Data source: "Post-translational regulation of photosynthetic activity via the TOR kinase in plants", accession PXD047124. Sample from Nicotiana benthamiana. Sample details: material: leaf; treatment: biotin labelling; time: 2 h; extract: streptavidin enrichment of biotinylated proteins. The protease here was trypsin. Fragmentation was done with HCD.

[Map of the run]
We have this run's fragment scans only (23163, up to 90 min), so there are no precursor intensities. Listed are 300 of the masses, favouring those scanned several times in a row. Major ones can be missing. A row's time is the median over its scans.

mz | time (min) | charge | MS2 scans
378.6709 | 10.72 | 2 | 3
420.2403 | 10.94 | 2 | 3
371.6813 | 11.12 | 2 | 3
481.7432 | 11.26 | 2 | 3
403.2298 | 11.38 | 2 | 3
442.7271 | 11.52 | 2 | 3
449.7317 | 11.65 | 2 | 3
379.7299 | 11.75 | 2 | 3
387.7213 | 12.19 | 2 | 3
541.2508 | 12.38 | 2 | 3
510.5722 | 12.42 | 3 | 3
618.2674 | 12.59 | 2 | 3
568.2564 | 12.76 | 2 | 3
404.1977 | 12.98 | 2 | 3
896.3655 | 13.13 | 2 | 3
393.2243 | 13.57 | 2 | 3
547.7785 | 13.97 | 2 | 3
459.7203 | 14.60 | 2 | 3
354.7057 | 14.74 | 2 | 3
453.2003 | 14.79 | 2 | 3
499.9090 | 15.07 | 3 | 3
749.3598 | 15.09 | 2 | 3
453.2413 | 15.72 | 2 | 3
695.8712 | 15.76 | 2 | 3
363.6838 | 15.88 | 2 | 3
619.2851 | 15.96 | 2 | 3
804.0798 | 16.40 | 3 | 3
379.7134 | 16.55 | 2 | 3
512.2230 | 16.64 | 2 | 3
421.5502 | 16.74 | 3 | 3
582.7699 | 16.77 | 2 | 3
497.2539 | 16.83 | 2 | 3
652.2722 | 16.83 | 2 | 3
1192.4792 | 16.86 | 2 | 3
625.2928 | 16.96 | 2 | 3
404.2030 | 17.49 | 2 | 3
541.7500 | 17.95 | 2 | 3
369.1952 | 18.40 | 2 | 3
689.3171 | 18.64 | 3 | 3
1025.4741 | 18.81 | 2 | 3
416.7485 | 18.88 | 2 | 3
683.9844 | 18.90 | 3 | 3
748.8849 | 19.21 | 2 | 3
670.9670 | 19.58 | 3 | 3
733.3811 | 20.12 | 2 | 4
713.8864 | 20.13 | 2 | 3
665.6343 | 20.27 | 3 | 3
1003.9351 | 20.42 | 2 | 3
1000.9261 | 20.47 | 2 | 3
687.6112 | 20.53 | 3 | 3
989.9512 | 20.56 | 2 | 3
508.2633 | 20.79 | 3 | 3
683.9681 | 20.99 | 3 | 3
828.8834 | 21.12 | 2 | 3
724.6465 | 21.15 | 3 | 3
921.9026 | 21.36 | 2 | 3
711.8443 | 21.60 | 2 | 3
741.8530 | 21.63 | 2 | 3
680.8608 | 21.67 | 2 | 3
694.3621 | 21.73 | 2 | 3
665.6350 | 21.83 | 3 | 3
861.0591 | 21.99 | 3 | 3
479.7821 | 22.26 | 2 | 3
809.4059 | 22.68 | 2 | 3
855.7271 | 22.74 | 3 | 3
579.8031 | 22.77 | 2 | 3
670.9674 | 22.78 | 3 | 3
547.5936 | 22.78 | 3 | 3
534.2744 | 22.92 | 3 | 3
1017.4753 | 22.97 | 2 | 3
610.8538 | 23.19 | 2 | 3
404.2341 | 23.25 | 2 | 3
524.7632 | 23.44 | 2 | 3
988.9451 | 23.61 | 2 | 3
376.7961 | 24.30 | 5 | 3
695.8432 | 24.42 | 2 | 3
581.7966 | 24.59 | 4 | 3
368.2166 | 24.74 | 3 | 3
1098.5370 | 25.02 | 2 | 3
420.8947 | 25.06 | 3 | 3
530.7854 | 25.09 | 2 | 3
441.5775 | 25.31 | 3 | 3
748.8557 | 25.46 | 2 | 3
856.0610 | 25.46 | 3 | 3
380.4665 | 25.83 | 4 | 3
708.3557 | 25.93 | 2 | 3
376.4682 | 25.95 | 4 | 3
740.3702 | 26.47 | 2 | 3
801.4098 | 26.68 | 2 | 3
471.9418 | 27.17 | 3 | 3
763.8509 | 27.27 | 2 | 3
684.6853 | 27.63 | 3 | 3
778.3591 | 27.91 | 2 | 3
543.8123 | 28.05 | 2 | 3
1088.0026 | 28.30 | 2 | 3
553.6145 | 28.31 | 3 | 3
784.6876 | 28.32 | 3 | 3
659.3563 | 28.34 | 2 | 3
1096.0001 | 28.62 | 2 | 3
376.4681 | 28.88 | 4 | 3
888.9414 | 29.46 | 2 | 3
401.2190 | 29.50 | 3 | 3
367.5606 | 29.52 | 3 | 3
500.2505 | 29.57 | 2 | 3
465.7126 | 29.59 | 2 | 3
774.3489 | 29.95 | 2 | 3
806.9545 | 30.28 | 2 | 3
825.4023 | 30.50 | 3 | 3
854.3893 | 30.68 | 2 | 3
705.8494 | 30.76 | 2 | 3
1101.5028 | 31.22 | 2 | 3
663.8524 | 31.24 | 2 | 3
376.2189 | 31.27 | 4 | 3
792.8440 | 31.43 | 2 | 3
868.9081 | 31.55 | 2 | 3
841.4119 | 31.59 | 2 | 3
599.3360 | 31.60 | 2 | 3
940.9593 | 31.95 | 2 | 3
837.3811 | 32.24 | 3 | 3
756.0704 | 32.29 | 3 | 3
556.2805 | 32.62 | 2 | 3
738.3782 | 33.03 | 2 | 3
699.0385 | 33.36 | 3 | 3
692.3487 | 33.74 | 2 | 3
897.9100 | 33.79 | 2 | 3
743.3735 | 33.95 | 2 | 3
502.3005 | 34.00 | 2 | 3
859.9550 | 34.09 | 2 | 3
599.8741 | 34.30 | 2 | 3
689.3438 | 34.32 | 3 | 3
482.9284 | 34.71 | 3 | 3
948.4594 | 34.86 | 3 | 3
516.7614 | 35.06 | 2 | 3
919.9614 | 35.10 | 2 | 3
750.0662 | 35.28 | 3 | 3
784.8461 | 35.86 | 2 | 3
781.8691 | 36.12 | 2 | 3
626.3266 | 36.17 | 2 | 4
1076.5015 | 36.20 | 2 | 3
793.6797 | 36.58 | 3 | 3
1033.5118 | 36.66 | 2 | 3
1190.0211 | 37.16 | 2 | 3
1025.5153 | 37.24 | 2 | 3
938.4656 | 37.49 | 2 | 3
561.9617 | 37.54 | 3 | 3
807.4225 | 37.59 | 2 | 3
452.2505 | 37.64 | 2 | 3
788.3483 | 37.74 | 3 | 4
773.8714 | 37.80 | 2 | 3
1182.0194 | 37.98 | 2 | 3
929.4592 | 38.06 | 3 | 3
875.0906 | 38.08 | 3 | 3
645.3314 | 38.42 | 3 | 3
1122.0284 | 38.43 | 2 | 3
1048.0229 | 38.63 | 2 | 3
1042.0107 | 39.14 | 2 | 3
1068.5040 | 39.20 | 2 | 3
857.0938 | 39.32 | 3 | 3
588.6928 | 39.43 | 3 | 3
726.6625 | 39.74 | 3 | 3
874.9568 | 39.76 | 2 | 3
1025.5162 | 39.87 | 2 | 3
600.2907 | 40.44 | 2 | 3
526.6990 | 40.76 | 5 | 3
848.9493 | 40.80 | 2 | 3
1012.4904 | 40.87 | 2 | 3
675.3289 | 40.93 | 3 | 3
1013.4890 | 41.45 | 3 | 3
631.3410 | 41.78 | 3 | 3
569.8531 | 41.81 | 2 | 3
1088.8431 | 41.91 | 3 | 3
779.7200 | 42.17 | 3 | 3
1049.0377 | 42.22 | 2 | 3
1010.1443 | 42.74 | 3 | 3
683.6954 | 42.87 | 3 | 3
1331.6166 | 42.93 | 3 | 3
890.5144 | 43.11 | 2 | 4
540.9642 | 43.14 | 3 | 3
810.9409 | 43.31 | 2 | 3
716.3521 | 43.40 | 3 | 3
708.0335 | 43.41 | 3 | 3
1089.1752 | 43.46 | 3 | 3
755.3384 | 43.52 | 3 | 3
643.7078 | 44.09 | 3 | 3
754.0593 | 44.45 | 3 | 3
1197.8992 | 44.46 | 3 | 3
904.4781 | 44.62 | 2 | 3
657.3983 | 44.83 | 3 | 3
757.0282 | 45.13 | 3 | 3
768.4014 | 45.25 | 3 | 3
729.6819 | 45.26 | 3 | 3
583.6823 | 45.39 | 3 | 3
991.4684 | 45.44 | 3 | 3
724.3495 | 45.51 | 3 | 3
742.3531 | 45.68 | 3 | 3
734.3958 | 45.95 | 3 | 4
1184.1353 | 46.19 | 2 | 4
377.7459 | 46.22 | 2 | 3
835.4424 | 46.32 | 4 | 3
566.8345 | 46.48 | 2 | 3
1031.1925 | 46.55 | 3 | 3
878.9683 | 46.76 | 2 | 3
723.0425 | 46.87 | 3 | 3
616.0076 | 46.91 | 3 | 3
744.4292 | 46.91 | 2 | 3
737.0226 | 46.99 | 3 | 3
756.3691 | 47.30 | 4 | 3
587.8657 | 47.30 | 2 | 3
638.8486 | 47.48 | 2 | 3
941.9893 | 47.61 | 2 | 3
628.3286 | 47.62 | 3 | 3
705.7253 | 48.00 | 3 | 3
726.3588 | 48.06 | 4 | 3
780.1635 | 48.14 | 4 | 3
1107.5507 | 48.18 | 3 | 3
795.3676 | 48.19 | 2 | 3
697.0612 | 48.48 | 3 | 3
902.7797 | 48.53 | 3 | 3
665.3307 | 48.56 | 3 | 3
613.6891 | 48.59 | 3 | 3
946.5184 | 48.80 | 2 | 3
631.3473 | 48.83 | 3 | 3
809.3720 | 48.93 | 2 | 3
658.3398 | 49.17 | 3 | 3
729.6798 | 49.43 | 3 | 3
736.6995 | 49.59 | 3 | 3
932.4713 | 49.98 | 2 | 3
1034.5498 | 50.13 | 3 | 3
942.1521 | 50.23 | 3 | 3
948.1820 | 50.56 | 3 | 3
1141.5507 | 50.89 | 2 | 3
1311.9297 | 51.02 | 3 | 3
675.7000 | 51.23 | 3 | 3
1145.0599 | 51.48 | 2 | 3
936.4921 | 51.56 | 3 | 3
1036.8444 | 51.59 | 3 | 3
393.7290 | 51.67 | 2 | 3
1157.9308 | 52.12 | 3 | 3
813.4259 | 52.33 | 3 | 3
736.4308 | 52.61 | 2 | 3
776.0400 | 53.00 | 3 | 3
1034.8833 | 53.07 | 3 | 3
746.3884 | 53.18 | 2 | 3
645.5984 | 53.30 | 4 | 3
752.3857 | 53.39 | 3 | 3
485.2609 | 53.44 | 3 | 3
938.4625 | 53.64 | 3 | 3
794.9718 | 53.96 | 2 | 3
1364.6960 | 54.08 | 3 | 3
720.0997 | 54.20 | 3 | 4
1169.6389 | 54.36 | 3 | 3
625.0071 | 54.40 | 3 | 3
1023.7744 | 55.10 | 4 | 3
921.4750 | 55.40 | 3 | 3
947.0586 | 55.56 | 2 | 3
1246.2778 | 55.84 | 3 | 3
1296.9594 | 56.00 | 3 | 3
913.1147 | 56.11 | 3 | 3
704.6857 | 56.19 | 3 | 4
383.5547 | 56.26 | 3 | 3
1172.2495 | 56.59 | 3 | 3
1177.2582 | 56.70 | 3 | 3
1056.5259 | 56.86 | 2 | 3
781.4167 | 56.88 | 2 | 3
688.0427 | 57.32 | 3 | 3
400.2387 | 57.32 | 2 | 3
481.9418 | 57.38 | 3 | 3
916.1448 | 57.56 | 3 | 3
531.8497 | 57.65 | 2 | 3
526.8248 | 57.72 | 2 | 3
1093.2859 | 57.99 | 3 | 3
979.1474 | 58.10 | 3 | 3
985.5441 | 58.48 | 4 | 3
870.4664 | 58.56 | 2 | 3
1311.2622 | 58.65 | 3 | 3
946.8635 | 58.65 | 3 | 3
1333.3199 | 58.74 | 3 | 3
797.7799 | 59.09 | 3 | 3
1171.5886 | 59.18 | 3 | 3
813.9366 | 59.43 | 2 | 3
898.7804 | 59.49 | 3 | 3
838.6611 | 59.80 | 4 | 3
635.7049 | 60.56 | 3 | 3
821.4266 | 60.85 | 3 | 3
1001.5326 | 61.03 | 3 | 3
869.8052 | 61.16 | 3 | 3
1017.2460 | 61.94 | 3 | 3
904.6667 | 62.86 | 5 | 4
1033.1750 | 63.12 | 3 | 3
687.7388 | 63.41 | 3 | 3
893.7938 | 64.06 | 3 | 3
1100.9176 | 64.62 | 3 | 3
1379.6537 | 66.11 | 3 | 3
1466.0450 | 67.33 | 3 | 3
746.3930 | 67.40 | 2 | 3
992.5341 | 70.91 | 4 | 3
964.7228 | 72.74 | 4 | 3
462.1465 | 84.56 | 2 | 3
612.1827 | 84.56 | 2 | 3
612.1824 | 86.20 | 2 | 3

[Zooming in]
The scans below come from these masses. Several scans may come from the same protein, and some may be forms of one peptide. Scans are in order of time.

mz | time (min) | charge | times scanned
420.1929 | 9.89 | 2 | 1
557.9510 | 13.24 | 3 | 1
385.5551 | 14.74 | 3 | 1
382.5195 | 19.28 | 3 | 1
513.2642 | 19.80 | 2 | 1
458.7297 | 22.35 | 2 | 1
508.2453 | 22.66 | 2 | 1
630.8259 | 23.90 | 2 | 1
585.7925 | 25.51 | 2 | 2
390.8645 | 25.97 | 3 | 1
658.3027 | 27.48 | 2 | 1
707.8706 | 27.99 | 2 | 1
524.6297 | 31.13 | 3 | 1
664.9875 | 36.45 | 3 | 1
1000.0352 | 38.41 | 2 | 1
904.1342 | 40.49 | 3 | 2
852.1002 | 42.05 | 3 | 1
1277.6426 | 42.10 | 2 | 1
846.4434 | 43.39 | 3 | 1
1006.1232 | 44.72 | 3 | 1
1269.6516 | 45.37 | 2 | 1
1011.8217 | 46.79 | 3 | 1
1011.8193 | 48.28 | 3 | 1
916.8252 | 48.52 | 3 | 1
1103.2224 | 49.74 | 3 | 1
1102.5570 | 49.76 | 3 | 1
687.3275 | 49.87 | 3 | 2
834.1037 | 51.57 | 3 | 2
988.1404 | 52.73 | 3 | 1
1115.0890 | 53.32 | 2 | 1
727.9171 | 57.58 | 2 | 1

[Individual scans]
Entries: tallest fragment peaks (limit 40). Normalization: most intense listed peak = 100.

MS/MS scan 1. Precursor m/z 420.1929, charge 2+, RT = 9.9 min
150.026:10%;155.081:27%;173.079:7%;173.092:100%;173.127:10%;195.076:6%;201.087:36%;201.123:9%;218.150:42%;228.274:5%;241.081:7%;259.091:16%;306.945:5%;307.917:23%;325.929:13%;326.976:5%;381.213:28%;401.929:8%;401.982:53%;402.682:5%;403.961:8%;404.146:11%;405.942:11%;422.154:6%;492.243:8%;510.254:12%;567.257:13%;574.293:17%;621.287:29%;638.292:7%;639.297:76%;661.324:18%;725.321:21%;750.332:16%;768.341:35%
Proposed peptide: AEEEYAK
How sure: confident
Protein: a variant or close relative of Adenosylhomocysteinase (SAHH, P68172, Nicotiana sylvestris)
Peak identities: 173.092 (a2); 201.087 (b2); 201.123 (y2-17); 218.150 (y2); 241.081 (internal-EE-18); 259.091 (internal-EE); 381.213 (y3); 404.146 (internal-EEY-18); 422.154 (internal-EEY); 492.243 (y4-18); 510.254 (y4); 621.287 (y5-18); 639.297 (y5); 750.332 (y6-18); 768.341 (y6)

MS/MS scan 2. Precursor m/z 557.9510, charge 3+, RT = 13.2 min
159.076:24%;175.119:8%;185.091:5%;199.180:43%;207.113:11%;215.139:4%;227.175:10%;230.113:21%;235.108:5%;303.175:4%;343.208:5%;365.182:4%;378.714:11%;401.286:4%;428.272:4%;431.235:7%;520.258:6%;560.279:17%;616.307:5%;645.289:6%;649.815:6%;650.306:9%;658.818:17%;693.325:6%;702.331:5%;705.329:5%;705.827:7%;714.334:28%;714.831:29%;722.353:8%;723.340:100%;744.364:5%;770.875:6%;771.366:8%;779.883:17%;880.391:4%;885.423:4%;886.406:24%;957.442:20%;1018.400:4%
Proposed peptide: LIESQETDRGDRPR
How sure: probable
Protein: Peptidyl-prolyl cis-trans isomerase (LOC107802154, A0A1S4AWT3, Nicotiana tabacum)
Peak identities: 175.119 (y1); 199.180 (a2); 227.175 (b2); 378.714 (y6(2+)); 428.272 (y3); 520.258 (y13(3+)); 649.815 (y11-18(2+)); 650.306 (y11-17(2+)); 658.818 (y11(2+)); 714.334 (y12-18(2+)); 714.831 (y12-17(2+)); 723.340 (y12(2+)); 770.875 (y13-18(2+)); 771.366 (y13-17(2+)); 779.883 (y13(2+))

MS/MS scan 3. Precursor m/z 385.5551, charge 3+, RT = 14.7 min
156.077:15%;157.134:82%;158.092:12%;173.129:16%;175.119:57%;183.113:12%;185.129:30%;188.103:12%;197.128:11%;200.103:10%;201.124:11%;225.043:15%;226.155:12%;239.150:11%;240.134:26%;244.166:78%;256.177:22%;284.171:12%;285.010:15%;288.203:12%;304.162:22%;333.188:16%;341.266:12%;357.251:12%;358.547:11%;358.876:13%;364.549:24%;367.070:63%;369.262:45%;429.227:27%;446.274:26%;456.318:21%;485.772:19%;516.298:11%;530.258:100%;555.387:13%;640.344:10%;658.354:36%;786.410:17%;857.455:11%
Proposed peptide: ALLAQKPEER
How sure: confident
Protein: Plasminogen activator inhibitor 1 RNA-binding protein-like (LOC104217876, A0A1U7VJK4, Nicotiana sylvestris)
Peak identities: 157.134 (a2); 158.092 (y1-17); 175.119 (y1); 185.129 (b2); 200.103 (internal-AQ); 226.155 (internal-KP); 304.162 (y2); 429.227 (y7(2+)); 485.772 (y8(2+)); 530.258 (y4); 640.344 (y5-18); 658.354 (y5); 786.410 (y6); 857.455 (y7)

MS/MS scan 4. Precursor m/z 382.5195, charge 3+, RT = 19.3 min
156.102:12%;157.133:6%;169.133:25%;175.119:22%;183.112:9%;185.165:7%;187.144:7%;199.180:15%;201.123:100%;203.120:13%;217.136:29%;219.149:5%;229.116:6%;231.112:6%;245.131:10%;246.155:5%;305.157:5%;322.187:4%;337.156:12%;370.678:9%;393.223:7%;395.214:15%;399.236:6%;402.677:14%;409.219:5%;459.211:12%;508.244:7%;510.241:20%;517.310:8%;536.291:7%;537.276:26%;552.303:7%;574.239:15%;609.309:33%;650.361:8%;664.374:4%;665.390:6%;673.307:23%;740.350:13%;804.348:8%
Proposed peptide: DIIMVDHM(ox)R
How sure: confident
Protein: Adenosylhomocysteinase (SAHH, P68172, Nicotiana sylvestris)
Peak identities: 175.119 (y1); 201.123 (a2); 229.116 (b2); 305.157 (y5-64(2+)); 337.156 (y5(2+)); 370.678 (y6-64(2+)); 395.214 (y3-64); 402.677 (y6(2+)); 459.211 (y3); 510.241 (y4-64); 574.239 (y4); 609.309 (y5-64); 673.307 (y5); 740.350 (y6-64); 804.348 (y6)

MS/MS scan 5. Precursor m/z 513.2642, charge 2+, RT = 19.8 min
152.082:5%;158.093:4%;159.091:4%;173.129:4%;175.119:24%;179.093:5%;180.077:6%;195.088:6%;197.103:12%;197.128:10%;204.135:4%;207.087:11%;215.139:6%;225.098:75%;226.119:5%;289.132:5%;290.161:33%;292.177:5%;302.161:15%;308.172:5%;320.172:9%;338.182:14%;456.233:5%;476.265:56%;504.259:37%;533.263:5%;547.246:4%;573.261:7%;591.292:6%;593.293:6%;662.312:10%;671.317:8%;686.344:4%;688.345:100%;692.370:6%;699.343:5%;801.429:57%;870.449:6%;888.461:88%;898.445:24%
Proposed peptide: HSLPDGLMR
How sure: confident
Protein: Adenosylhomocysteinase (SAHH, P68172, Nicotiana sylvestris)
Peak identities: 158.093 (y1-17); 175.119 (y1); 197.103 (a2); 207.087 (b2-18); 225.098 (b2); 289.132 (y2-17); 320.172 (b3-18); 338.182 (b3); 476.265 (y4); 504.259 (prec-18(2+)); 591.292 (y5); 671.317 (y6-17); 688.345 (y6); 801.429 (y7); 870.449 (y8-18); 888.461 (y8)

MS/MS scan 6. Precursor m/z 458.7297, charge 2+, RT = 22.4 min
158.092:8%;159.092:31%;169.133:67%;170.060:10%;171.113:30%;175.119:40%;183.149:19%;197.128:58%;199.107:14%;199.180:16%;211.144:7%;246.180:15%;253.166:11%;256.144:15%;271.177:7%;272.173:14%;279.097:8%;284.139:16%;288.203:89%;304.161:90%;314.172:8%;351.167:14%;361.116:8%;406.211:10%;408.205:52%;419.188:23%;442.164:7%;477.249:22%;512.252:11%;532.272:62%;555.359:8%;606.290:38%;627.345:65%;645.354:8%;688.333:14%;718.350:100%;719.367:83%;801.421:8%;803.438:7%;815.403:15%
Proposed peptide: TPWLDER
How sure: confident
Protein: Peptidyl-prolyl cis-trans isomerase (LOC107802154, A0A1S4AWT3, Nicotiana tabacum)
Peak identities: 158.092 (y1-17); 159.092 (imm. W); 171.113 (a2); 175.119 (y1); 199.107 (b2); 256.144 (internal-PW-28); 284.139 (internal-PW); 304.161 (y2); 351.167 (y5-17(2+)); 408.205 (y6(2+)); 419.188 (y3); 512.252 (internal-PWLD); 532.272 (y4); 718.350 (y5); 815.403 (y6)

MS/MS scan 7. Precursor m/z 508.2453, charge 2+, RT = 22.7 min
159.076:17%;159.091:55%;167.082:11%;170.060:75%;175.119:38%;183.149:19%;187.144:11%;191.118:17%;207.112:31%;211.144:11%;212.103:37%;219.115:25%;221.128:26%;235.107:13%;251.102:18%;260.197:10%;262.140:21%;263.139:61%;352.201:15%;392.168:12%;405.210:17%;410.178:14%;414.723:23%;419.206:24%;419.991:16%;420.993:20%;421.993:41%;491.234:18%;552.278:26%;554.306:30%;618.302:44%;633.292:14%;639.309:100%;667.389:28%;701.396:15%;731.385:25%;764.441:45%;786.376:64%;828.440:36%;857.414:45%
Proposed peptide: GTAFSFTER
How sure: confident
Protein: NAD-dependent malic enzyme, mitochondrial (LOC107806354, A0AC58UJE0, Nicotiana tabacum)
Peak identities: 159.076 (b2); 175.119 (y1); 212.103 (b3-18); 405.210 (y3); 552.278 (y4); 639.309 (y5); 786.376 (y6); 857.414 (y7)
Probable co-eluting peptide: WPLAQPM(ox)R, charge 2, m/z 507.76; its peaks: 419.206 (y3); 618.302 (y5); 731.385 (y6); 828.440 (y7)

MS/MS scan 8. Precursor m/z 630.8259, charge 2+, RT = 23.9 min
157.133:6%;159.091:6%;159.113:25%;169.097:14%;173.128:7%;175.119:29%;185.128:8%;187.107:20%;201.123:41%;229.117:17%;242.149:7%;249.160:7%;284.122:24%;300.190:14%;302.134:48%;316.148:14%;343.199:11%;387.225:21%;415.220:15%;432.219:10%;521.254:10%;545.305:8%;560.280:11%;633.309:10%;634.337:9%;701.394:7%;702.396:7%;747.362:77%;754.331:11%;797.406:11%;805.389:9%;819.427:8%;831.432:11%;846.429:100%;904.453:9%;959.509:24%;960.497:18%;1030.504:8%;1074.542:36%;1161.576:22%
Proposed peptide: VSDIVDSIQER
How sure: confident
Protein: ATP-dependent 6-phosphofructokinase (LOC104233509, A0A1U7X6A4, Nicotiana sylvestris)
Peak identities: 159.113 (a2); 169.097 (b2-18); 173.128 (internal-SI-28); 175.119 (y1); 187.107 (b2); 201.123 (internal-SI); 229.117 (internal-DI); 242.149 (internal-IQ); 284.122 (b3-18); 302.134 (b3); 316.148 (internal-SDI); 387.225 (a4); 415.220 (b4); 432.219 (y3); 545.305 (y4); 747.362 (y6); 846.429 (y7); 959.509 (y8); 1074.542 (y9); 1161.576 (y10)

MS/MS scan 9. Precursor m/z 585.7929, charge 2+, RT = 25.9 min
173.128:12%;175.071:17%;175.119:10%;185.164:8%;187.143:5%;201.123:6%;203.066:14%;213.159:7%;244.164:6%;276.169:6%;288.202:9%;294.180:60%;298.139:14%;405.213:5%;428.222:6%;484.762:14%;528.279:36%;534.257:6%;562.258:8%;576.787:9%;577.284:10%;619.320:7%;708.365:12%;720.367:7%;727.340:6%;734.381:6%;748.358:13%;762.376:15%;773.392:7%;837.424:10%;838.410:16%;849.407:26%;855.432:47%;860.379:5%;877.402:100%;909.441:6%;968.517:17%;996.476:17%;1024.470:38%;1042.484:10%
Proposed peptide: DSIFREEFK
How sure: confident
Protein: Glucan endo-1,3-beta-glucosidase (SP41A, P23432, Nicotiana tabacum)
Peak identities: 173.128 (internal-SI-28); 175.071 (a2); 201.123 (internal-SI); 203.066 (b2); 276.169 (y2-18); 294.180 (y2); 298.139 (b3-18); 405.213 (y3-18); 428.222 (y6(2+)); 484.762 (y7(2+)); 528.279 (y8(2+)); 534.257 (y4-18); 562.258 (internal-FREE); 576.787 (prec-18(2+)); 577.284 (prec-17(2+)); 619.320 (b5); 708.365 (y5); 720.367 (a6); 748.358 (b6); 837.424 (y6-18); 838.410 (y6-17); 849.407 (a7); 855.432 (y6); 860.379 (b7-17); 877.402 (b7); 968.517 (y7); 996.476 (a8); 1024.470 (b8)

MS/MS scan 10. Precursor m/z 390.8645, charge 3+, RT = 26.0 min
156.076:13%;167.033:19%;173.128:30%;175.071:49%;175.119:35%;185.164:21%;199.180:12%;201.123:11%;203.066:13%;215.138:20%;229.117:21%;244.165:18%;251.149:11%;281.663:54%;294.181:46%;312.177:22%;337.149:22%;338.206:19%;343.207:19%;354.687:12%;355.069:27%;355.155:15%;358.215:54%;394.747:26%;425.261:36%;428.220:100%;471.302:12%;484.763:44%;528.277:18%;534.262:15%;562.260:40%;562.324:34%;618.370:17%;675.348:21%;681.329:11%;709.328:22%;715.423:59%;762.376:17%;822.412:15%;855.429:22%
The same neutral mass as scan 9, at another charge and at about the same time. Recurring here: scan 9's b2, y2, y6, y6(2+), y7(2+) and y8(2+).
Proposed peptide: DSIFREEFK
How sure: confident
Protein: Glucan endo-1,3-beta-glucosidase (SP41A, P23432, Nicotiana tabacum)
Peak identities: 175.071 (a2); 203.066 (b2); 294.181 (y2); 354.687 (y5(2+)); 428.220 (y6(2+)); 484.763 (y7(2+)); 528.277 (y8(2+)); 562.260 (internal-FREE); 855.429 (y6)
Probable co-eluting peptide: LVEIPFKPAR, charge 3, m/z 390.57; its peaks: 175.119 (y1); 343.207 (y3); 471.302 (y4); 618.370 (y5); 715.423 (y6)

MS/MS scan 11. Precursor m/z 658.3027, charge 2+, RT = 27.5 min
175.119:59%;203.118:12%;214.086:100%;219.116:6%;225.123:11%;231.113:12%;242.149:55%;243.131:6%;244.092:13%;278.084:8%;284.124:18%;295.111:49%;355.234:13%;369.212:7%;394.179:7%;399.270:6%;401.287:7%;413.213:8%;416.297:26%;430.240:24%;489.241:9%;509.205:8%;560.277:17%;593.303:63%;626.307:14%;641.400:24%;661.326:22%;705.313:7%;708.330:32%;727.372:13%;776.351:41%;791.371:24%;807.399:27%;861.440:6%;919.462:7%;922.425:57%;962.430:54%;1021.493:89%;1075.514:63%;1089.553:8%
Proposed peptide: FMTEVDYPGTR
How sure: confident
Protein: Sugar carrier protein C-like (LOC104237949, A0A1U7XVK1, Nicotiana sylvestris)
Peak identities: 175.119 (y1); 413.213 (y4-17); 430.240 (y4); 509.205 (b4); 593.303 (y5); 708.330 (y6); 807.399 (y7)
Probable co-eluting peptide: LQIWDTAGQER, charge 2, m/z 658.83; its peaks: 242.149 (b2); 355.234 (b3); 489.241 (y4); 560.277 (y5); 661.326 (y6); 776.351 (y7); 962.430 (y8); 1075.514 (y9)

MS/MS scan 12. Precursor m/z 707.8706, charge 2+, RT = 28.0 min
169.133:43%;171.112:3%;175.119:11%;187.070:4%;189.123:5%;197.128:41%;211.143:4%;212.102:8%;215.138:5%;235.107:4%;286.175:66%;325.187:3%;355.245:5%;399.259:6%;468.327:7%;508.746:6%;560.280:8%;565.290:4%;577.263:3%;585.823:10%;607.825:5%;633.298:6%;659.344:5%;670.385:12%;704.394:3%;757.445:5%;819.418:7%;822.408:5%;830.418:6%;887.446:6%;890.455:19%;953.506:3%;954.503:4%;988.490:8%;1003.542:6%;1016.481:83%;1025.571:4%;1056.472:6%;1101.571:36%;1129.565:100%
Proposed peptide: RVVISDC(cam)GELPVA
How sure: confident
Protein: Peptidyl-prolyl cis-trans isomerase (LOC107802154, A0A1S4AWT3, Nicotiana tabacum)
Peak identities: 169.133 (internal-PV-28); 171.112 (y2-18); 187.070 (internal-GE); 189.123 (y2); 197.128 (internal-PV); 211.143 (internal-LP); 286.175 (y3); 355.245 (b3); 399.259 (y4); 468.327 (b4); 508.746 (b9(2+)); 565.290 (b10(2+)); 670.385 (b6); 830.418 (b7); 887.446 (b8); 988.490 (a9); 1016.481 (b9); 1101.571 (a10); 1129.565 (b10)

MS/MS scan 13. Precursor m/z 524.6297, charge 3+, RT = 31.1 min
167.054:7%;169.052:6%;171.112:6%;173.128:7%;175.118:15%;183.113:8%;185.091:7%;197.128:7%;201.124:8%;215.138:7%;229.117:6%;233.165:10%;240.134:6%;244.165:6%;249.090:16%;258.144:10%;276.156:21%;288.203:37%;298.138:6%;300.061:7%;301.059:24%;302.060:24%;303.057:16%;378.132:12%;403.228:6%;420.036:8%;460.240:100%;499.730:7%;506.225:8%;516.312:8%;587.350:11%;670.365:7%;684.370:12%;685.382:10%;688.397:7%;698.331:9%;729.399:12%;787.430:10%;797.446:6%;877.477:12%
Proposed peptide: TTLRPDLSTALDIR
How sure: confident
Protein: Uncharacterized TPR repeat-containing protein At1g05150-like (LOC104244082, A0A1U7YFV4, Nicotiana sylvestris)
Peak identities: 175.118 (y1); 185.091 (b2-18); 288.203 (y2); 403.228 (y3); 516.312 (y4); 587.350 (y5); 684.370 (b6); 688.397 (y6); 797.446 (b7)

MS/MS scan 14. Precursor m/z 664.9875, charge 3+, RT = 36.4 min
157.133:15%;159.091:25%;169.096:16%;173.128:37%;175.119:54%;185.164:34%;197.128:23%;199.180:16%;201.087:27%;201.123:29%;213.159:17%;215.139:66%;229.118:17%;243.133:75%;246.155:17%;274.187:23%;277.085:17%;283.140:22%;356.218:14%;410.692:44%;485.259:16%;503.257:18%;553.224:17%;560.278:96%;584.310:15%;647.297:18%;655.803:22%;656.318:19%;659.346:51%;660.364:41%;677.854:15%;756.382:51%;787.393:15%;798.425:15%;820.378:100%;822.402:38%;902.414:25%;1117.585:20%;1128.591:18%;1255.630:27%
Proposed peptide: LEIELAEVEM(ox)PGLM(ox)AC(cam)R
How sure: probable
Protein: Adenosylhomocysteinase (SAHH, P68172, Nicotiana sylvestris)
Peak identities: 175.119 (y1); 215.139 (a2); 243.133 (b2); 356.218 (b3); 410.692 (y7(2+)); 485.259 (b4); 553.224 (y4); 756.382 (y7-64); 798.425 (b7); 820.378 (y7)

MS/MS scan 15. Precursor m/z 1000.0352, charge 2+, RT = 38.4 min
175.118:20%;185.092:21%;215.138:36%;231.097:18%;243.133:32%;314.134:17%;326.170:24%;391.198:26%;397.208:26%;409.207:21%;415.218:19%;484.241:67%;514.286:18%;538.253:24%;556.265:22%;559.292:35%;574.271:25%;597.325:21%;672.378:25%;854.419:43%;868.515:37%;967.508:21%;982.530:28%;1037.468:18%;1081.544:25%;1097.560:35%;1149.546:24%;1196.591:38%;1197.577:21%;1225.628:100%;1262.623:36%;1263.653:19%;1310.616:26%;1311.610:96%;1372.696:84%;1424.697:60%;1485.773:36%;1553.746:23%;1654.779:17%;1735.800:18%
Proposed peptide: VTAELLFGADNPVIQQQR
How sure: confident
Protein: Aspartate aminotransferase (LOC104237430, A0A1U7XJU6, Nicotiana sylvestris)
Peak identities: 175.118 (y1); 415.218 (internal-TAEL); 514.286 (b5); 559.292 (y4); 672.378 (y5); 982.530 (y8); 1097.560 (y9); 1225.628 (y11); 1372.696 (y12); 1485.773 (y13)
Probable co-eluting peptide: ELTTEIDNNIEQISSYK, charge 2, m/z 998.99; its peaks: 243.133 (b2); 397.208 (y3); 484.241 (y4); 574.271 (b5); 597.325 (y5); 854.419 (y7); 967.508 (y8); 1081.544 (y9); 1310.616 (y11)

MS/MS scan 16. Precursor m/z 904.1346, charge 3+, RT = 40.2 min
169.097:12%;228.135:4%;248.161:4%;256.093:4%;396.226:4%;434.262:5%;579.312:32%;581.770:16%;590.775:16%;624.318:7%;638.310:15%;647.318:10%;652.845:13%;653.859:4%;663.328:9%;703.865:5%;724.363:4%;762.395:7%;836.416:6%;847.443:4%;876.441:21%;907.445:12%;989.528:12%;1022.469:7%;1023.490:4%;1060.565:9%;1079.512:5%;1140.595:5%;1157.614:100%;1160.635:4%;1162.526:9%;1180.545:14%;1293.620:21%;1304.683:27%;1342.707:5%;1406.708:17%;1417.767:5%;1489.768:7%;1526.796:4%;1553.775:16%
Proposed peptide: RLYQM(ox)QAN(deam)GTLLFPAINVNDSVTK
How sure: confident
Protein: Adenosylhomocysteinase (SAHH, P68172, Nicotiana sylvestris)
Peak identities: 169.097 (internal-PA); 228.135 (internal-IN); 248.161 (y2); 396.226 (internal-PAIN); 434.262 (y4); 579.312 (y11(2+)); 581.770 (b10-18(2+)); 590.775 (b10(2+)); 638.310 (b11-18(2+)); 647.318 (b11(2+)); 652.845 (y12(2+)); 663.328 (y6); 703.865 (b12(2+)); 762.395 (y7); 836.416 (b6); 876.441 (y8); 907.445 (b7); 989.528 (y9); 1022.469 (b8); 1060.565 (y10); 1140.595 (y11-17); 1157.614 (y11); 1162.526 (b10-18); 1180.545 (b10); 1293.620 (b11); 1304.683 (y12); 1342.707 (b12-64); 1406.708 (b12); 1417.767 (y13); 1553.775 (b13)

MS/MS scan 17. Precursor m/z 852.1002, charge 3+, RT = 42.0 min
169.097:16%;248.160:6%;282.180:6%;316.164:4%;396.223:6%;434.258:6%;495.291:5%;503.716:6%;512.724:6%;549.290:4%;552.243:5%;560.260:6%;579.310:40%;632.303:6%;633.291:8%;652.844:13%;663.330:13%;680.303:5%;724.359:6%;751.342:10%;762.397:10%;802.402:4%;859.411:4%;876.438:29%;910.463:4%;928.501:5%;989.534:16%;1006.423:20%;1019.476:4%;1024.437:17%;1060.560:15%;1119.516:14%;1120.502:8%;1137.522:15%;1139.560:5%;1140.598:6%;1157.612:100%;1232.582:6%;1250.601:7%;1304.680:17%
Relative to scan 16, this peptide measures about 156.10 Da lighter. Recurring here: that scan's y6, y7, y8, y10, y11, y11(2+), y12 and y12(2+). Moved by the same mass: that scan's b6 to 680.303 (b5 here), b7 to 751.342 (b6 here), b10 to 1024.437 (b9 here), b11 to 1137.522 (b10 here), b12 to 1250.601 (b11 here).
Proposed peptide: LYQM(ox)QAN(deam)GTLLFPAINVNDSVTK
How sure: probable
Protein: Adenosylhomocysteinase (SAHH, P68172, Nicotiana sylvestris)
Peak identities: 169.097 (internal-PA); 248.160 (y2); 282.180 (internal-PAI); 316.164 (internal-FPA); 396.223 (internal-PAIN); 434.258 (y4); 495.291 (internal-PAINV); 549.290 (y5); 552.243 (b4); 579.310 (y11(2+)); 652.844 (y12(2+)); 663.330 (y6); 680.303 (b5); 751.342 (b6); 762.397 (y7); 859.411 (y8-17); 876.438 (y8); 1006.423 (b9-18); 1024.437 (b9); 1060.560 (y10); 1119.516 (b10-18); 1120.502 (b10-17); 1137.522 (b10); 1139.560 (y21(2+)); 1157.612 (y11); 1250.601 (b11); 1304.680 (y12)

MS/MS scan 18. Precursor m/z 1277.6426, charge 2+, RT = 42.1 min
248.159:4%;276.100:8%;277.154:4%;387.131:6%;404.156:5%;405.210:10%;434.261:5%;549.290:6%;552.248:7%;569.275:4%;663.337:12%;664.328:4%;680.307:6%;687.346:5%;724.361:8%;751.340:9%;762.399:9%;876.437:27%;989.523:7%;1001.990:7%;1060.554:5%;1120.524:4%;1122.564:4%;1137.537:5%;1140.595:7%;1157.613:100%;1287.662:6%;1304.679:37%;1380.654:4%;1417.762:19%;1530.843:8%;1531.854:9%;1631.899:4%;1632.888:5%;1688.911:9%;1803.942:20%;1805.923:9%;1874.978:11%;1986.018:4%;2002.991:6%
Same neutral mass as scan 17, at another charge and at about the same time. The peaks in common include scan 17's y4, y5, y6, y7, y8, y10, y11 and y12.
Proposed peptide: LYQM(ox)QAN(deam)GTLLFPAINVNDSVTK
How sure: confident
Protein: Adenosylhomocysteinase (SAHH, P68172, Nicotiana sylvestris)
Peak identities: 248.159 (y2); 276.100 (internal-QM(ox)); 277.154 (b2); 404.156 (internal-QM(ox)Q); 405.210 (b3); 434.261 (y4); 549.290 (y5); 552.248 (b4); 663.337 (y6); 680.307 (b5); 687.346 (b6-64); 751.340 (b6); 762.399 (y7); 876.437 (y8); 989.523 (y9); 1060.554 (y10); 1137.537 (b10); 1140.595 (y11-17); 1157.613 (y11); 1287.662 (y12-17); 1304.679 (y12); 1380.654 (b12-17); 1417.762 (y13); 1530.843 (y14); 1531.854 (y14 13C); 1631.899 (y15); 1688.911 (y16); 1803.942 (y17); 1874.978 (y18); 1986.018 (y19-17)

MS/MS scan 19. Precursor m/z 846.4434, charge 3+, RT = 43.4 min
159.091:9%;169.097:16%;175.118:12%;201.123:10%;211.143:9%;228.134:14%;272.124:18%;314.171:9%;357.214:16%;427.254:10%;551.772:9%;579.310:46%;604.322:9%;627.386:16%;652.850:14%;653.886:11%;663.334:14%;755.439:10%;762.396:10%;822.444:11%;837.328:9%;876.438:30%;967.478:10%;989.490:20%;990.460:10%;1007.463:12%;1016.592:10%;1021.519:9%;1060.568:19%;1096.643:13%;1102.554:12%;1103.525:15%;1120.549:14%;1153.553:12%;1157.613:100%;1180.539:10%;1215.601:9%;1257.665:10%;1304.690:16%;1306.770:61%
Relative to scan 18, the neutral mass is about 16.96 Da lighter. Recurring here: that scan's y6, y7, y8, y10, y11 and y12. Moved by the same mass: that scan's b10 to 1120.549.
Proposed peptide: LYQMQANGTLLFPAINVNDSVTK
How sure: probable
Protein: Adenosylhomocysteinase (SAHH, P68172, Nicotiana sylvestris)
Peak identities: 169.097 (internal-PA); 201.123 (internal-VT); 228.134 (internal-IN); 579.310 (y11(2+)); 652.850 (y12(2+)); 663.334 (y6); 762.396 (y7); 876.438 (y8); 1007.463 (b9); 1060.568 (y10); 1102.554 (b10-18); 1103.525 (b10-17); 1120.549 (b10); 1157.613 (y11); 1215.601 (b11-18); 1304.690 (y12)

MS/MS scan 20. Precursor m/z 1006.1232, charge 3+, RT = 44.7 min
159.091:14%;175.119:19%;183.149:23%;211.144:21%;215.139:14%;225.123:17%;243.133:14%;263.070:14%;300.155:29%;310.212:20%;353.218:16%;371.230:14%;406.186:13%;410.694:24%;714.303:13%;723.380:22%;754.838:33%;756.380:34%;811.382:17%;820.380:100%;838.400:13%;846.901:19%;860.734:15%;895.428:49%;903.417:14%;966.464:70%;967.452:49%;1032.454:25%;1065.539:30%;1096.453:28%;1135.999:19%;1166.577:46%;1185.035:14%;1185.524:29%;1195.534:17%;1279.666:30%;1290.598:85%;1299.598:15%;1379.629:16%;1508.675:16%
Proposed peptide: DM(ox)SQADFGRLEIELAEVEM(diox)PGLMAC(cam)R
How sure: unlikely
Alternatives: DM(ox)SQADFGRLEIELAEVEMPGLM(diox)AC(cam)R (unlikely)
Protein: Adenosylhomocysteinase (SAHH, P68172, Nicotiana sylvestris), if the peptide is right
Peak identities for the leading candidate: 175.119 (y1); 263.070 (b2); 406.186 (y3); 754.838 (b13(2+)); 811.382 (b14(2+)); 846.901 (b15(2+)); 1096.453 (y9); 1195.534 (y10); 1379.629 (b12); 1508.675 (b13)

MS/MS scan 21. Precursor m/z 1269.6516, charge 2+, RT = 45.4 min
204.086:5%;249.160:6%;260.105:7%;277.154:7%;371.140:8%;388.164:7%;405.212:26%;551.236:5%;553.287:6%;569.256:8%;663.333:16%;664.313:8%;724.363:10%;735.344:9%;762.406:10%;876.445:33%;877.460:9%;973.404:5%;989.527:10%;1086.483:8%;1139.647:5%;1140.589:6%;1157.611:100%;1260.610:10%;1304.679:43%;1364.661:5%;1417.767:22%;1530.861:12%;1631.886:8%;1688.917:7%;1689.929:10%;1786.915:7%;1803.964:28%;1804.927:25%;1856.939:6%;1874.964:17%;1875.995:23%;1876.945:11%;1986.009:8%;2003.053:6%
Compared with scan 19, this peptide measures about 0.98 Da heavier. Recurring here: scan 19's y6, y7, y8, y11 and y12.
Proposed peptide: LYQMQAN(deam)GTLLFPAINVNDSVTK
How sure: confident
Protein: Adenosylhomocysteinase (SAHH, P68172, Nicotiana sylvestris)
Peak identities: 249.160 (a2); 260.105 (internal-QM); 277.154 (b2); 388.164 (internal-QMQ); 405.212 (b3); 663.333 (y6); 664.313 (b5); 735.344 (b6); 762.406 (y7); 876.445 (y8); 989.527 (y9); 1140.589 (y11-17); 1157.611 (y11); 1304.679 (y12); 1364.661 (b12-17); 1417.767 (y13); 1530.861 (y14); 1631.886 (y15); 1688.917 (y16); 1689.929 (y16 13C); 1786.915 (y17-17); 1803.964 (y17); 1856.939 (y18-18); 1874.964 (y18); 1875.995 (b17); 1986.009 (y19-17); 2003.053 (y19)

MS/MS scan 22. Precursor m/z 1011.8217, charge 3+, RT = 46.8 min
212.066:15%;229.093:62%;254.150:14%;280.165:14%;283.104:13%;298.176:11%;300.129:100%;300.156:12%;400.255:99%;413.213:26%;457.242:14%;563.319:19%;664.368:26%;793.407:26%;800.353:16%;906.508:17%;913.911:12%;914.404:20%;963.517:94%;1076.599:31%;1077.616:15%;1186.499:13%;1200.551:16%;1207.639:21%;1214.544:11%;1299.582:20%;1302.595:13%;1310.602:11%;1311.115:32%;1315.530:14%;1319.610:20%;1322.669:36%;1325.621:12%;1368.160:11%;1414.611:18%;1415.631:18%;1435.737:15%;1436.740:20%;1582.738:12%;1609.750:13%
Proposed peptide: NNAIVC(cam)NIGHFDNEIDMLGLETYPGVK
How sure: confident
Protein: Adenosylhomocysteinase (SAHH, P68172, Nicotiana sylvestris)
Peak identities: 212.066 (b2-17); 229.093 (b2); 254.150 (internal-PGV); 283.104 (b3-17); 300.129 (b3); 300.156 (internal-GLE); 400.255 (y4); 413.213 (b4); 563.319 (y5); 664.368 (y6); 793.407 (y7); 913.911 (b16(2+)); 963.517 (y9); 1076.599 (y10); 1207.639 (y11); 1302.595 (y23-17(2+)); 1311.115 (y23(2+)); 1322.669 (y12); 1435.737 (y13); 1436.740 (y13 13C)

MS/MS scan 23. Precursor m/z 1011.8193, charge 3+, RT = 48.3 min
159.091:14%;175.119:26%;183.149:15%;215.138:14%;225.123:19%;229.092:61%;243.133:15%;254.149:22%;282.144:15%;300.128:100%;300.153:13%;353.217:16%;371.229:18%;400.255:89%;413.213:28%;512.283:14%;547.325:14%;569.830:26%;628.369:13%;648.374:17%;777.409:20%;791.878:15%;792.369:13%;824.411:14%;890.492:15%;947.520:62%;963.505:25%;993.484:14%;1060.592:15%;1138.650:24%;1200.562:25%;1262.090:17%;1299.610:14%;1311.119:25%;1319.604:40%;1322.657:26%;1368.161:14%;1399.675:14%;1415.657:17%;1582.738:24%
Proposed peptide: NNAIVC(cam)NIGHFDNEIDM(ox)LGLETFPGVK
How sure: probable
Protein: a variant or close relative of Adenosylhomocysteinase (SAHH, P68172, Nicotiana sylvestris)
Peak identities: 215.138 (internal-EI-28); 225.123 (internal-EI-18); 229.092 (b2); 243.133 (internal-EI); 254.149 (internal-PGV); 282.144 (internal-GLE-18); 300.128 (b3); 300.153 (internal-GLE); 400.255 (y4); 413.213 (b4); 512.283 (b5); 547.325 (y5); 648.374 (y6); 777.409 (y7); 890.492 (y8); 947.520 (y9); 1060.592 (y10); 1311.119 (y23(2+)); 1322.657 (y12)

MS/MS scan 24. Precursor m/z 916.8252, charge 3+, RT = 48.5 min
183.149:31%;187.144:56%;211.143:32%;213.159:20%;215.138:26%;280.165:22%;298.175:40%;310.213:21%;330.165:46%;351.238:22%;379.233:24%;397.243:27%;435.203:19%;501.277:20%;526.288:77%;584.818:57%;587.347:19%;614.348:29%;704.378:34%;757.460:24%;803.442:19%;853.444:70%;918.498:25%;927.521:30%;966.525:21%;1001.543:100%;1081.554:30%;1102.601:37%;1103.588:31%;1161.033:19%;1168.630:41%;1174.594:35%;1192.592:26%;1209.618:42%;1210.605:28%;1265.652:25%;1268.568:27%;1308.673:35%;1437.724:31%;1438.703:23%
Proposed peptide: VLIENIEEYAPIVYTPTVGLVC(cam)QK
How sure: probable
Protein: NAD-dependent malic enzyme, mitochondrial (LOC107806354, A0AC58UJE0, Nicotiana tabacum)
Peak identities: 213.159 (b2); 280.165 (internal-PTV-18); 298.175 (internal-PTV); 310.213 (internal-PIV); 435.203 (y3); 501.277 (y9(2+)); 704.378 (y6); 803.442 (y7); 1001.543 (y9); 1081.554 (y19-18(2+)); 1102.601 (y10); 1174.594 (b10); 1265.652 (y11)

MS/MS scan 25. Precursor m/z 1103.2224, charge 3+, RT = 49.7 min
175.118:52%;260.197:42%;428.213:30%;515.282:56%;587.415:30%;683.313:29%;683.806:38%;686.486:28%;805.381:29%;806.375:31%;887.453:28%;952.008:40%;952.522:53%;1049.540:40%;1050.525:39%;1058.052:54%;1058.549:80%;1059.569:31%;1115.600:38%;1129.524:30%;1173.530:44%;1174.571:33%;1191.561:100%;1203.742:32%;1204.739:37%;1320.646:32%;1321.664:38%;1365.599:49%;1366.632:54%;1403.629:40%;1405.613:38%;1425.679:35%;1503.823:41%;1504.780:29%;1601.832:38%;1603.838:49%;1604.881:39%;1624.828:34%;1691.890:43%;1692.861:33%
Proposed peptide: AEEEFAKN(deam)GTIPDPNSTDNAEFQLVLTIIK with an M+2 precursor
How sure: probable
Protein: Adenosylhomocysteinase (SAHH, P68172, Nicotiana sylvestris)
Peak identities: 260.197 (y2); 587.415 (y5); 686.486 (y6); 805.381 (b7); 952.008 (y17(2+)); 1049.540 (y19-17(2+)); 1058.052 (y19(2+)); 1058.549 (y19(2+) 13C); 1173.530 (b11-18); 1191.561 (b11); 1203.742 (y10); 1204.739 (y10 13C); 1403.629 (b13); 1503.823 (y13); 1604.881 (y14); 1691.890 (y15)

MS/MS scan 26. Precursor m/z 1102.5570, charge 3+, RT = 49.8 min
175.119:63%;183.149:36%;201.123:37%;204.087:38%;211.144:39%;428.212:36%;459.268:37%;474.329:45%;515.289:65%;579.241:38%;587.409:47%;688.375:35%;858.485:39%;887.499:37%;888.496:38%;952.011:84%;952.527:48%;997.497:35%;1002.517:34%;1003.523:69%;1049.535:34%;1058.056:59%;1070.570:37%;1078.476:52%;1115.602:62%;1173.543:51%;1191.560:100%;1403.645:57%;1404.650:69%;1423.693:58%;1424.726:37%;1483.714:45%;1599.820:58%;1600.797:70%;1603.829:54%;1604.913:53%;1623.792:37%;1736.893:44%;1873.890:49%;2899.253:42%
Proposed peptide: AEEEFAKN(deam)GTIPDPNSTDNAEFQLVLTIIK
How sure: possible
Protein: Adenosylhomocysteinase (SAHH, P68172, Nicotiana sylvestris), if the peptide is right
Peak identities: 474.329 (y4); 587.409 (y5); 952.011 (y17(2+)); 1049.535 (y19-17(2+)); 1058.056 (y19(2+)); 1078.476 (b10); 1173.543 (b11-18); 1191.560 (b11); 1403.645 (b13); 1404.650 (b13 13C); 1604.913 (y14)

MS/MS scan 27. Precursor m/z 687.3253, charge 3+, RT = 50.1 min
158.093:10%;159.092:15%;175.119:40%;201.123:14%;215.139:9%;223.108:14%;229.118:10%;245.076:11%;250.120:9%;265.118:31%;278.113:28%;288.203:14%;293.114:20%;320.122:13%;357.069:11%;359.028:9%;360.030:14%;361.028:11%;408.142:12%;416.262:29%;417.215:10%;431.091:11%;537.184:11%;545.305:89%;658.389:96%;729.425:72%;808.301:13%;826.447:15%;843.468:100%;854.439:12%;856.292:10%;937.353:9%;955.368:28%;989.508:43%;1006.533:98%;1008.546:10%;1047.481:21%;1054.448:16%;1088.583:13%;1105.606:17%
Proposed peptide: YEDEVDGFVYNALEQLR
How sure: confident
Protein: Reticulon-like protein (LOC104232361, A0A1U7XBM3, Nicotiana sylvestris)
Peak identities: 158.093 (y1-17); 175.119 (y1); 201.123 (internal-EV-28); 229.118 (internal-EV); 245.076 (internal-ED); 250.120 (internal-YN-28); 265.118 (a2); 278.113 (internal-YN); 288.203 (y2); 293.114 (b2); 320.122 (internal-DGF); 408.142 (b3); 416.262 (y3); 537.184 (b4); 545.305 (y4); 658.389 (y5); 729.425 (y6); 808.301 (b7); 826.447 (y7-17); 843.468 (y7); 937.353 (b8-18); 955.368 (b8); 989.508 (y8-17); 1006.533 (y8); 1088.583 (y9-17); 1105.606 (y9)

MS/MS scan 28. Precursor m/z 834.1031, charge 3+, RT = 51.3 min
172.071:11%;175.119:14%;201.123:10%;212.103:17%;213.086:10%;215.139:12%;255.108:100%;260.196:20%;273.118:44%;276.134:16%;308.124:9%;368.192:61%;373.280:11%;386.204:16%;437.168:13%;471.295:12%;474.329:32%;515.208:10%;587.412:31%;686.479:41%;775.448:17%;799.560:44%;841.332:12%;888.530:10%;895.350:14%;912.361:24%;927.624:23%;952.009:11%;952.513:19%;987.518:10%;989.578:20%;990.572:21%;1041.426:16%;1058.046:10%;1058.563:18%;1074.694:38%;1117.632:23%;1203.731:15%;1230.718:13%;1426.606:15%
Proposed peptide: NGTIPDPNSTDNAEFQLVLTIIK
How sure: confident
Protein: Adenosylhomocysteinase (SAHH, P68172, Nicotiana sylvestris)
Peak identities: 172.071 (b2); 212.103 (internal-PN); 213.086 (internal-PD); 215.139 (internal-TI); 255.108 (b3-18); 260.196 (y2); 273.118 (b3); 276.134 (internal-FQ); 368.192 (b4-18); 373.280 (y3); 386.204 (b4); 474.329 (y4); 515.208 (internal-PNSTD); 587.412 (y5); 686.479 (y6); 799.560 (y7); 927.624 (y8); 952.009 (y17(2+)); 952.513 (y17(2+) 13C); 1058.046 (y19(2+)); 1074.694 (y9); 1203.731 (y10); 1426.606 (b14)
Probable co-eluting peptide: SGYELQTLTSWLLR, charge 2, m/z 833.94; its peaks: 175.119 (y1); 308.124 (b3); 437.168 (b4); 775.448 (y6); 888.530 (y7); 989.578 (y8); 1117.632 (y9); 1230.718 (y10)

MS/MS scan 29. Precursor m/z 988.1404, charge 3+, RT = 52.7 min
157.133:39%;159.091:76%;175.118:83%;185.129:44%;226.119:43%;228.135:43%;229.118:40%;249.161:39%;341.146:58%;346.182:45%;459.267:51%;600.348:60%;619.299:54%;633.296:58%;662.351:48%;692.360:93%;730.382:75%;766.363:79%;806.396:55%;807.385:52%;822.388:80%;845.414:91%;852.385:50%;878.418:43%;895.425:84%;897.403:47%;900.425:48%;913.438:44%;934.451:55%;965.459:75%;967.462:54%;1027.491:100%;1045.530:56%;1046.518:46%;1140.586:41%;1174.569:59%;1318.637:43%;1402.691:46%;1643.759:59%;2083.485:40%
Proposed peptide: ALVEVGLENTYEPQDYLNFFC(cam)LGNR with an M+1 precursor
How sure: probable
Protein: Phospholipase D (NbPLD_beta, A0A0M4UPT2, Nicotiana benthamiana)
Peak identities: 157.133 (a2); 175.118 (y1); 185.129 (b2); 341.146 (internal-PQD); 346.182 (y3); 459.267 (y4); 619.299 (y5); 766.363 (y6); 822.388 (y13(2+)); 913.438 (y7); 1027.491 (y8); 1318.637 (b12); 1643.759 (y13)

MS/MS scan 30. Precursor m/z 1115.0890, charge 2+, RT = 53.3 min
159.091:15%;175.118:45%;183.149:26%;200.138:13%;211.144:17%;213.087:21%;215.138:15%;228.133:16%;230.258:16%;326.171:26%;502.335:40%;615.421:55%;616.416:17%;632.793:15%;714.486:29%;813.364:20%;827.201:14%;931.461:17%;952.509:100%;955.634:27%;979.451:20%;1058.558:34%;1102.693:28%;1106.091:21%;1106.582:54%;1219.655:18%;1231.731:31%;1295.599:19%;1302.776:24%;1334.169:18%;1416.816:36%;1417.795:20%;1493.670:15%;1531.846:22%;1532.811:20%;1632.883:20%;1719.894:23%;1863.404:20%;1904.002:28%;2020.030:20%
Proposed peptide: LPDPSSTDNAEFQLVLTIIR
How sure: confident
Protein: a variant or close relative of Adenosylhomocysteinase (SAHH, P68172, Nicotiana sylvestris)
Peak identities: 175.118 (y1); 183.149 (a2); 211.144 (b2); 213.087 (internal-PD); 215.138 (internal-LT); 326.171 (b3); 502.335 (y4); 615.421 (y5); 714.486 (y6); 813.364 (b8); 952.509 (y17(2+)); 955.634 (y8); 1058.558 (y19(2+)); 1102.693 (y9); 1106.091 (prec-18(2+)); 1106.582 (prec-17(2+)); 1231.731 (y10); 1302.776 (y11); 1416.816 (y12); 1531.846 (y13); 1632.883 (y14); 1719.894 (y15); 1904.002 (y17)

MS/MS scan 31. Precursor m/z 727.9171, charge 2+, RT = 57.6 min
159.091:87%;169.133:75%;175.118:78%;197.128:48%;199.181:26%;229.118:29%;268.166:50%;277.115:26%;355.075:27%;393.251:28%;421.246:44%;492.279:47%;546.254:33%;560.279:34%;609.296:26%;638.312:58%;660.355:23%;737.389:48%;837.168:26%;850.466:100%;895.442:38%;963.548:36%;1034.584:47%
Proposed peptide: (pyro)-QIPVALLVSQFEK
How sure: probable
Protein: Probable thimet oligopeptidase (LOC104236568, A0A1U7XGN2, Nicotiana sylvestris)
Peak identities: 197.128 (a2); 268.166 (internal-PVA); 277.115 (internal-FE); 393.251 (a4); 421.246 (b4); 492.279 (b5); 638.312 (y5); 850.466 (y7); 963.548 (y8); 1034.584 (y9)

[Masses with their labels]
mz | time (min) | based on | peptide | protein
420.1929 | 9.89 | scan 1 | AEEEYAK | a variant or close relative of SAHH
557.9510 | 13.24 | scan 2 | LIESQETDRGDRPR | Peptidyl-prolyl cis-trans isomerase (A0A1S4AWT3)
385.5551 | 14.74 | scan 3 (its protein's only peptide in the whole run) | ALLAQKPEER | Plasminogen activator inhibitor 1 RNA-binding protein-like (A0A1U7VJK4) (rests on one peptide)
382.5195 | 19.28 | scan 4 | DIIMVDHM(ox)R | SAHH
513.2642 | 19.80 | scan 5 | HSLPDGLMR | SAHH
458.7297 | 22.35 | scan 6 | TPWLDER | Peptidyl-prolyl cis-trans isomerase (A0A1S4AWT3)
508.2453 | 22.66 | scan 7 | GTAFSFTER | NAD-dependent malic enzyme, mitochondrial (A0AC58UJE0)
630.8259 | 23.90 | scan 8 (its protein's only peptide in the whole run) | VSDIVDSIQER | ATP-dependent 6-phosphofructokinase (A0A1U7X6A4) (rests on one peptide)
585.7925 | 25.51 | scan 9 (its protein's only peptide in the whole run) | DSIFREEFK | SP41A (rests on one peptide)
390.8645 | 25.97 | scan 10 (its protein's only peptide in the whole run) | DSIFREEFK | SP41A (rests on one peptide)
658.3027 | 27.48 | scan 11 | FMTEVDYPGTR | Sugar carrier protein C-like (A0A1U7XVK1)
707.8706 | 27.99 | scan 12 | RVVISDC(cam)GELPVA | Peptidyl-prolyl cis-trans isomerase (A0A1S4AWT3)
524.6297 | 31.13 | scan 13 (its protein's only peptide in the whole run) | TTLRPDLSTALDIR | Uncharacterized TPR repeat-containing protein At1g05150-like (A0A1U7YFV4) (rests on one peptide)
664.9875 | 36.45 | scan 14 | LEIELAEVEM(ox)PGLM(ox)AC(cam)R | SAHH
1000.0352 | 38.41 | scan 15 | VTAELLFGADNPVIQQQR | Aspartate aminotransferase (A0A1U7XJU6)
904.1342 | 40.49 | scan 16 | RLYQM(ox)QAN(deam)GTLLFPAINVNDSVTK | SAHH
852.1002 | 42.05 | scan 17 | LYQM(ox)QAN(deam)GTLLFPAINVNDSVTK | SAHH
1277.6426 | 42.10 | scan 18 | LYQM(ox)QAN(deam)GTLLFPAINVNDSVTK | SAHH
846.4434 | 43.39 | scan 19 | LYQMQANGTLLFPAINVNDSVTK | SAHH
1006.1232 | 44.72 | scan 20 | DM(ox)SQADFGRLEIELAEVEM(diox)PGLMAC(cam)R (only a guess) | SAHH, if the peptide is right
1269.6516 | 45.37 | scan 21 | LYQMQAN(deam)GTLLFPAINVNDSVTK | SAHH
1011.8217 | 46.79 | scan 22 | NNAIVC(cam)NIGHFDNEIDMLGLETYPGVK | SAHH
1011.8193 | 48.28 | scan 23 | NNAIVC(cam)NIGHFDNEIDM(ox)LGLETFPGVK | a variant or close relative of SAHH
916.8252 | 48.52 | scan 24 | VLIENIEEYAPIVYTPTVGLVC(cam)QK | NAD-dependent malic enzyme, mitochondrial (A0AC58UJE0)
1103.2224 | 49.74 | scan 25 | AEEEFAKN(deam)GTIPDPNSTDNAEFQLVLTIIK with an M+2 precursor | SAHH
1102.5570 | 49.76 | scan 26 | AEEEFAKN(deam)GTIPDPNSTDNAEFQLVLTIIK (uncertain) | SAHH, if the peptide is right
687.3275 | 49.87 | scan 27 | YEDEVDGFVYNALEQLR | Reticulon-like protein (A0A1U7XBM3)
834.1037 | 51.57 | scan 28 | NGTIPDPNSTDNAEFQLVLTIIK | SAHH
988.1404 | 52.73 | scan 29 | ALVEVGLENTYEPQDYLNFFC(cam)LGNR with an M+1 precursor | Phospholipase D (A0A0M4UPT2)
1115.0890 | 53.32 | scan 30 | LPDPSSTDNAEFQLVLTIIR | a variant or close relative of SAHH
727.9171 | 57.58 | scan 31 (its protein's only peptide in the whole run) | (pyro)-QIPVALLVSQFEK | Probable thimet oligopeptidase (A0A1U7XGN2) (rests on one peptide)

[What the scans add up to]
- Scans 1, 4, 5, 14, 16, 17, 18, 19, 21, 22, 23, 25, 28 and 30: 11 peptides of Adenosylhomocysteinase (SAHH, P68172, Nicotiana sylvestris) or of its close relatives. Scans 20 and 26 may belong here too.
- Scans 2, 6 and 12: 3 peptides of Peptidyl-prolyl cis-trans isomerase (LOC107802154, A0A1S4AWT3, Nicotiana tabacum). These scans cover residues 199-205, 221-234 and 236-248 of its 248 residues.
- Scans 7 and 24: 2 peptides of NAD-dependent malic enzyme, mitochondrial (LOC107806354, A0AC58UJE0, Nicotiana tabacum). These scans cover residues 60-68 and 132-155 of its 625 residues.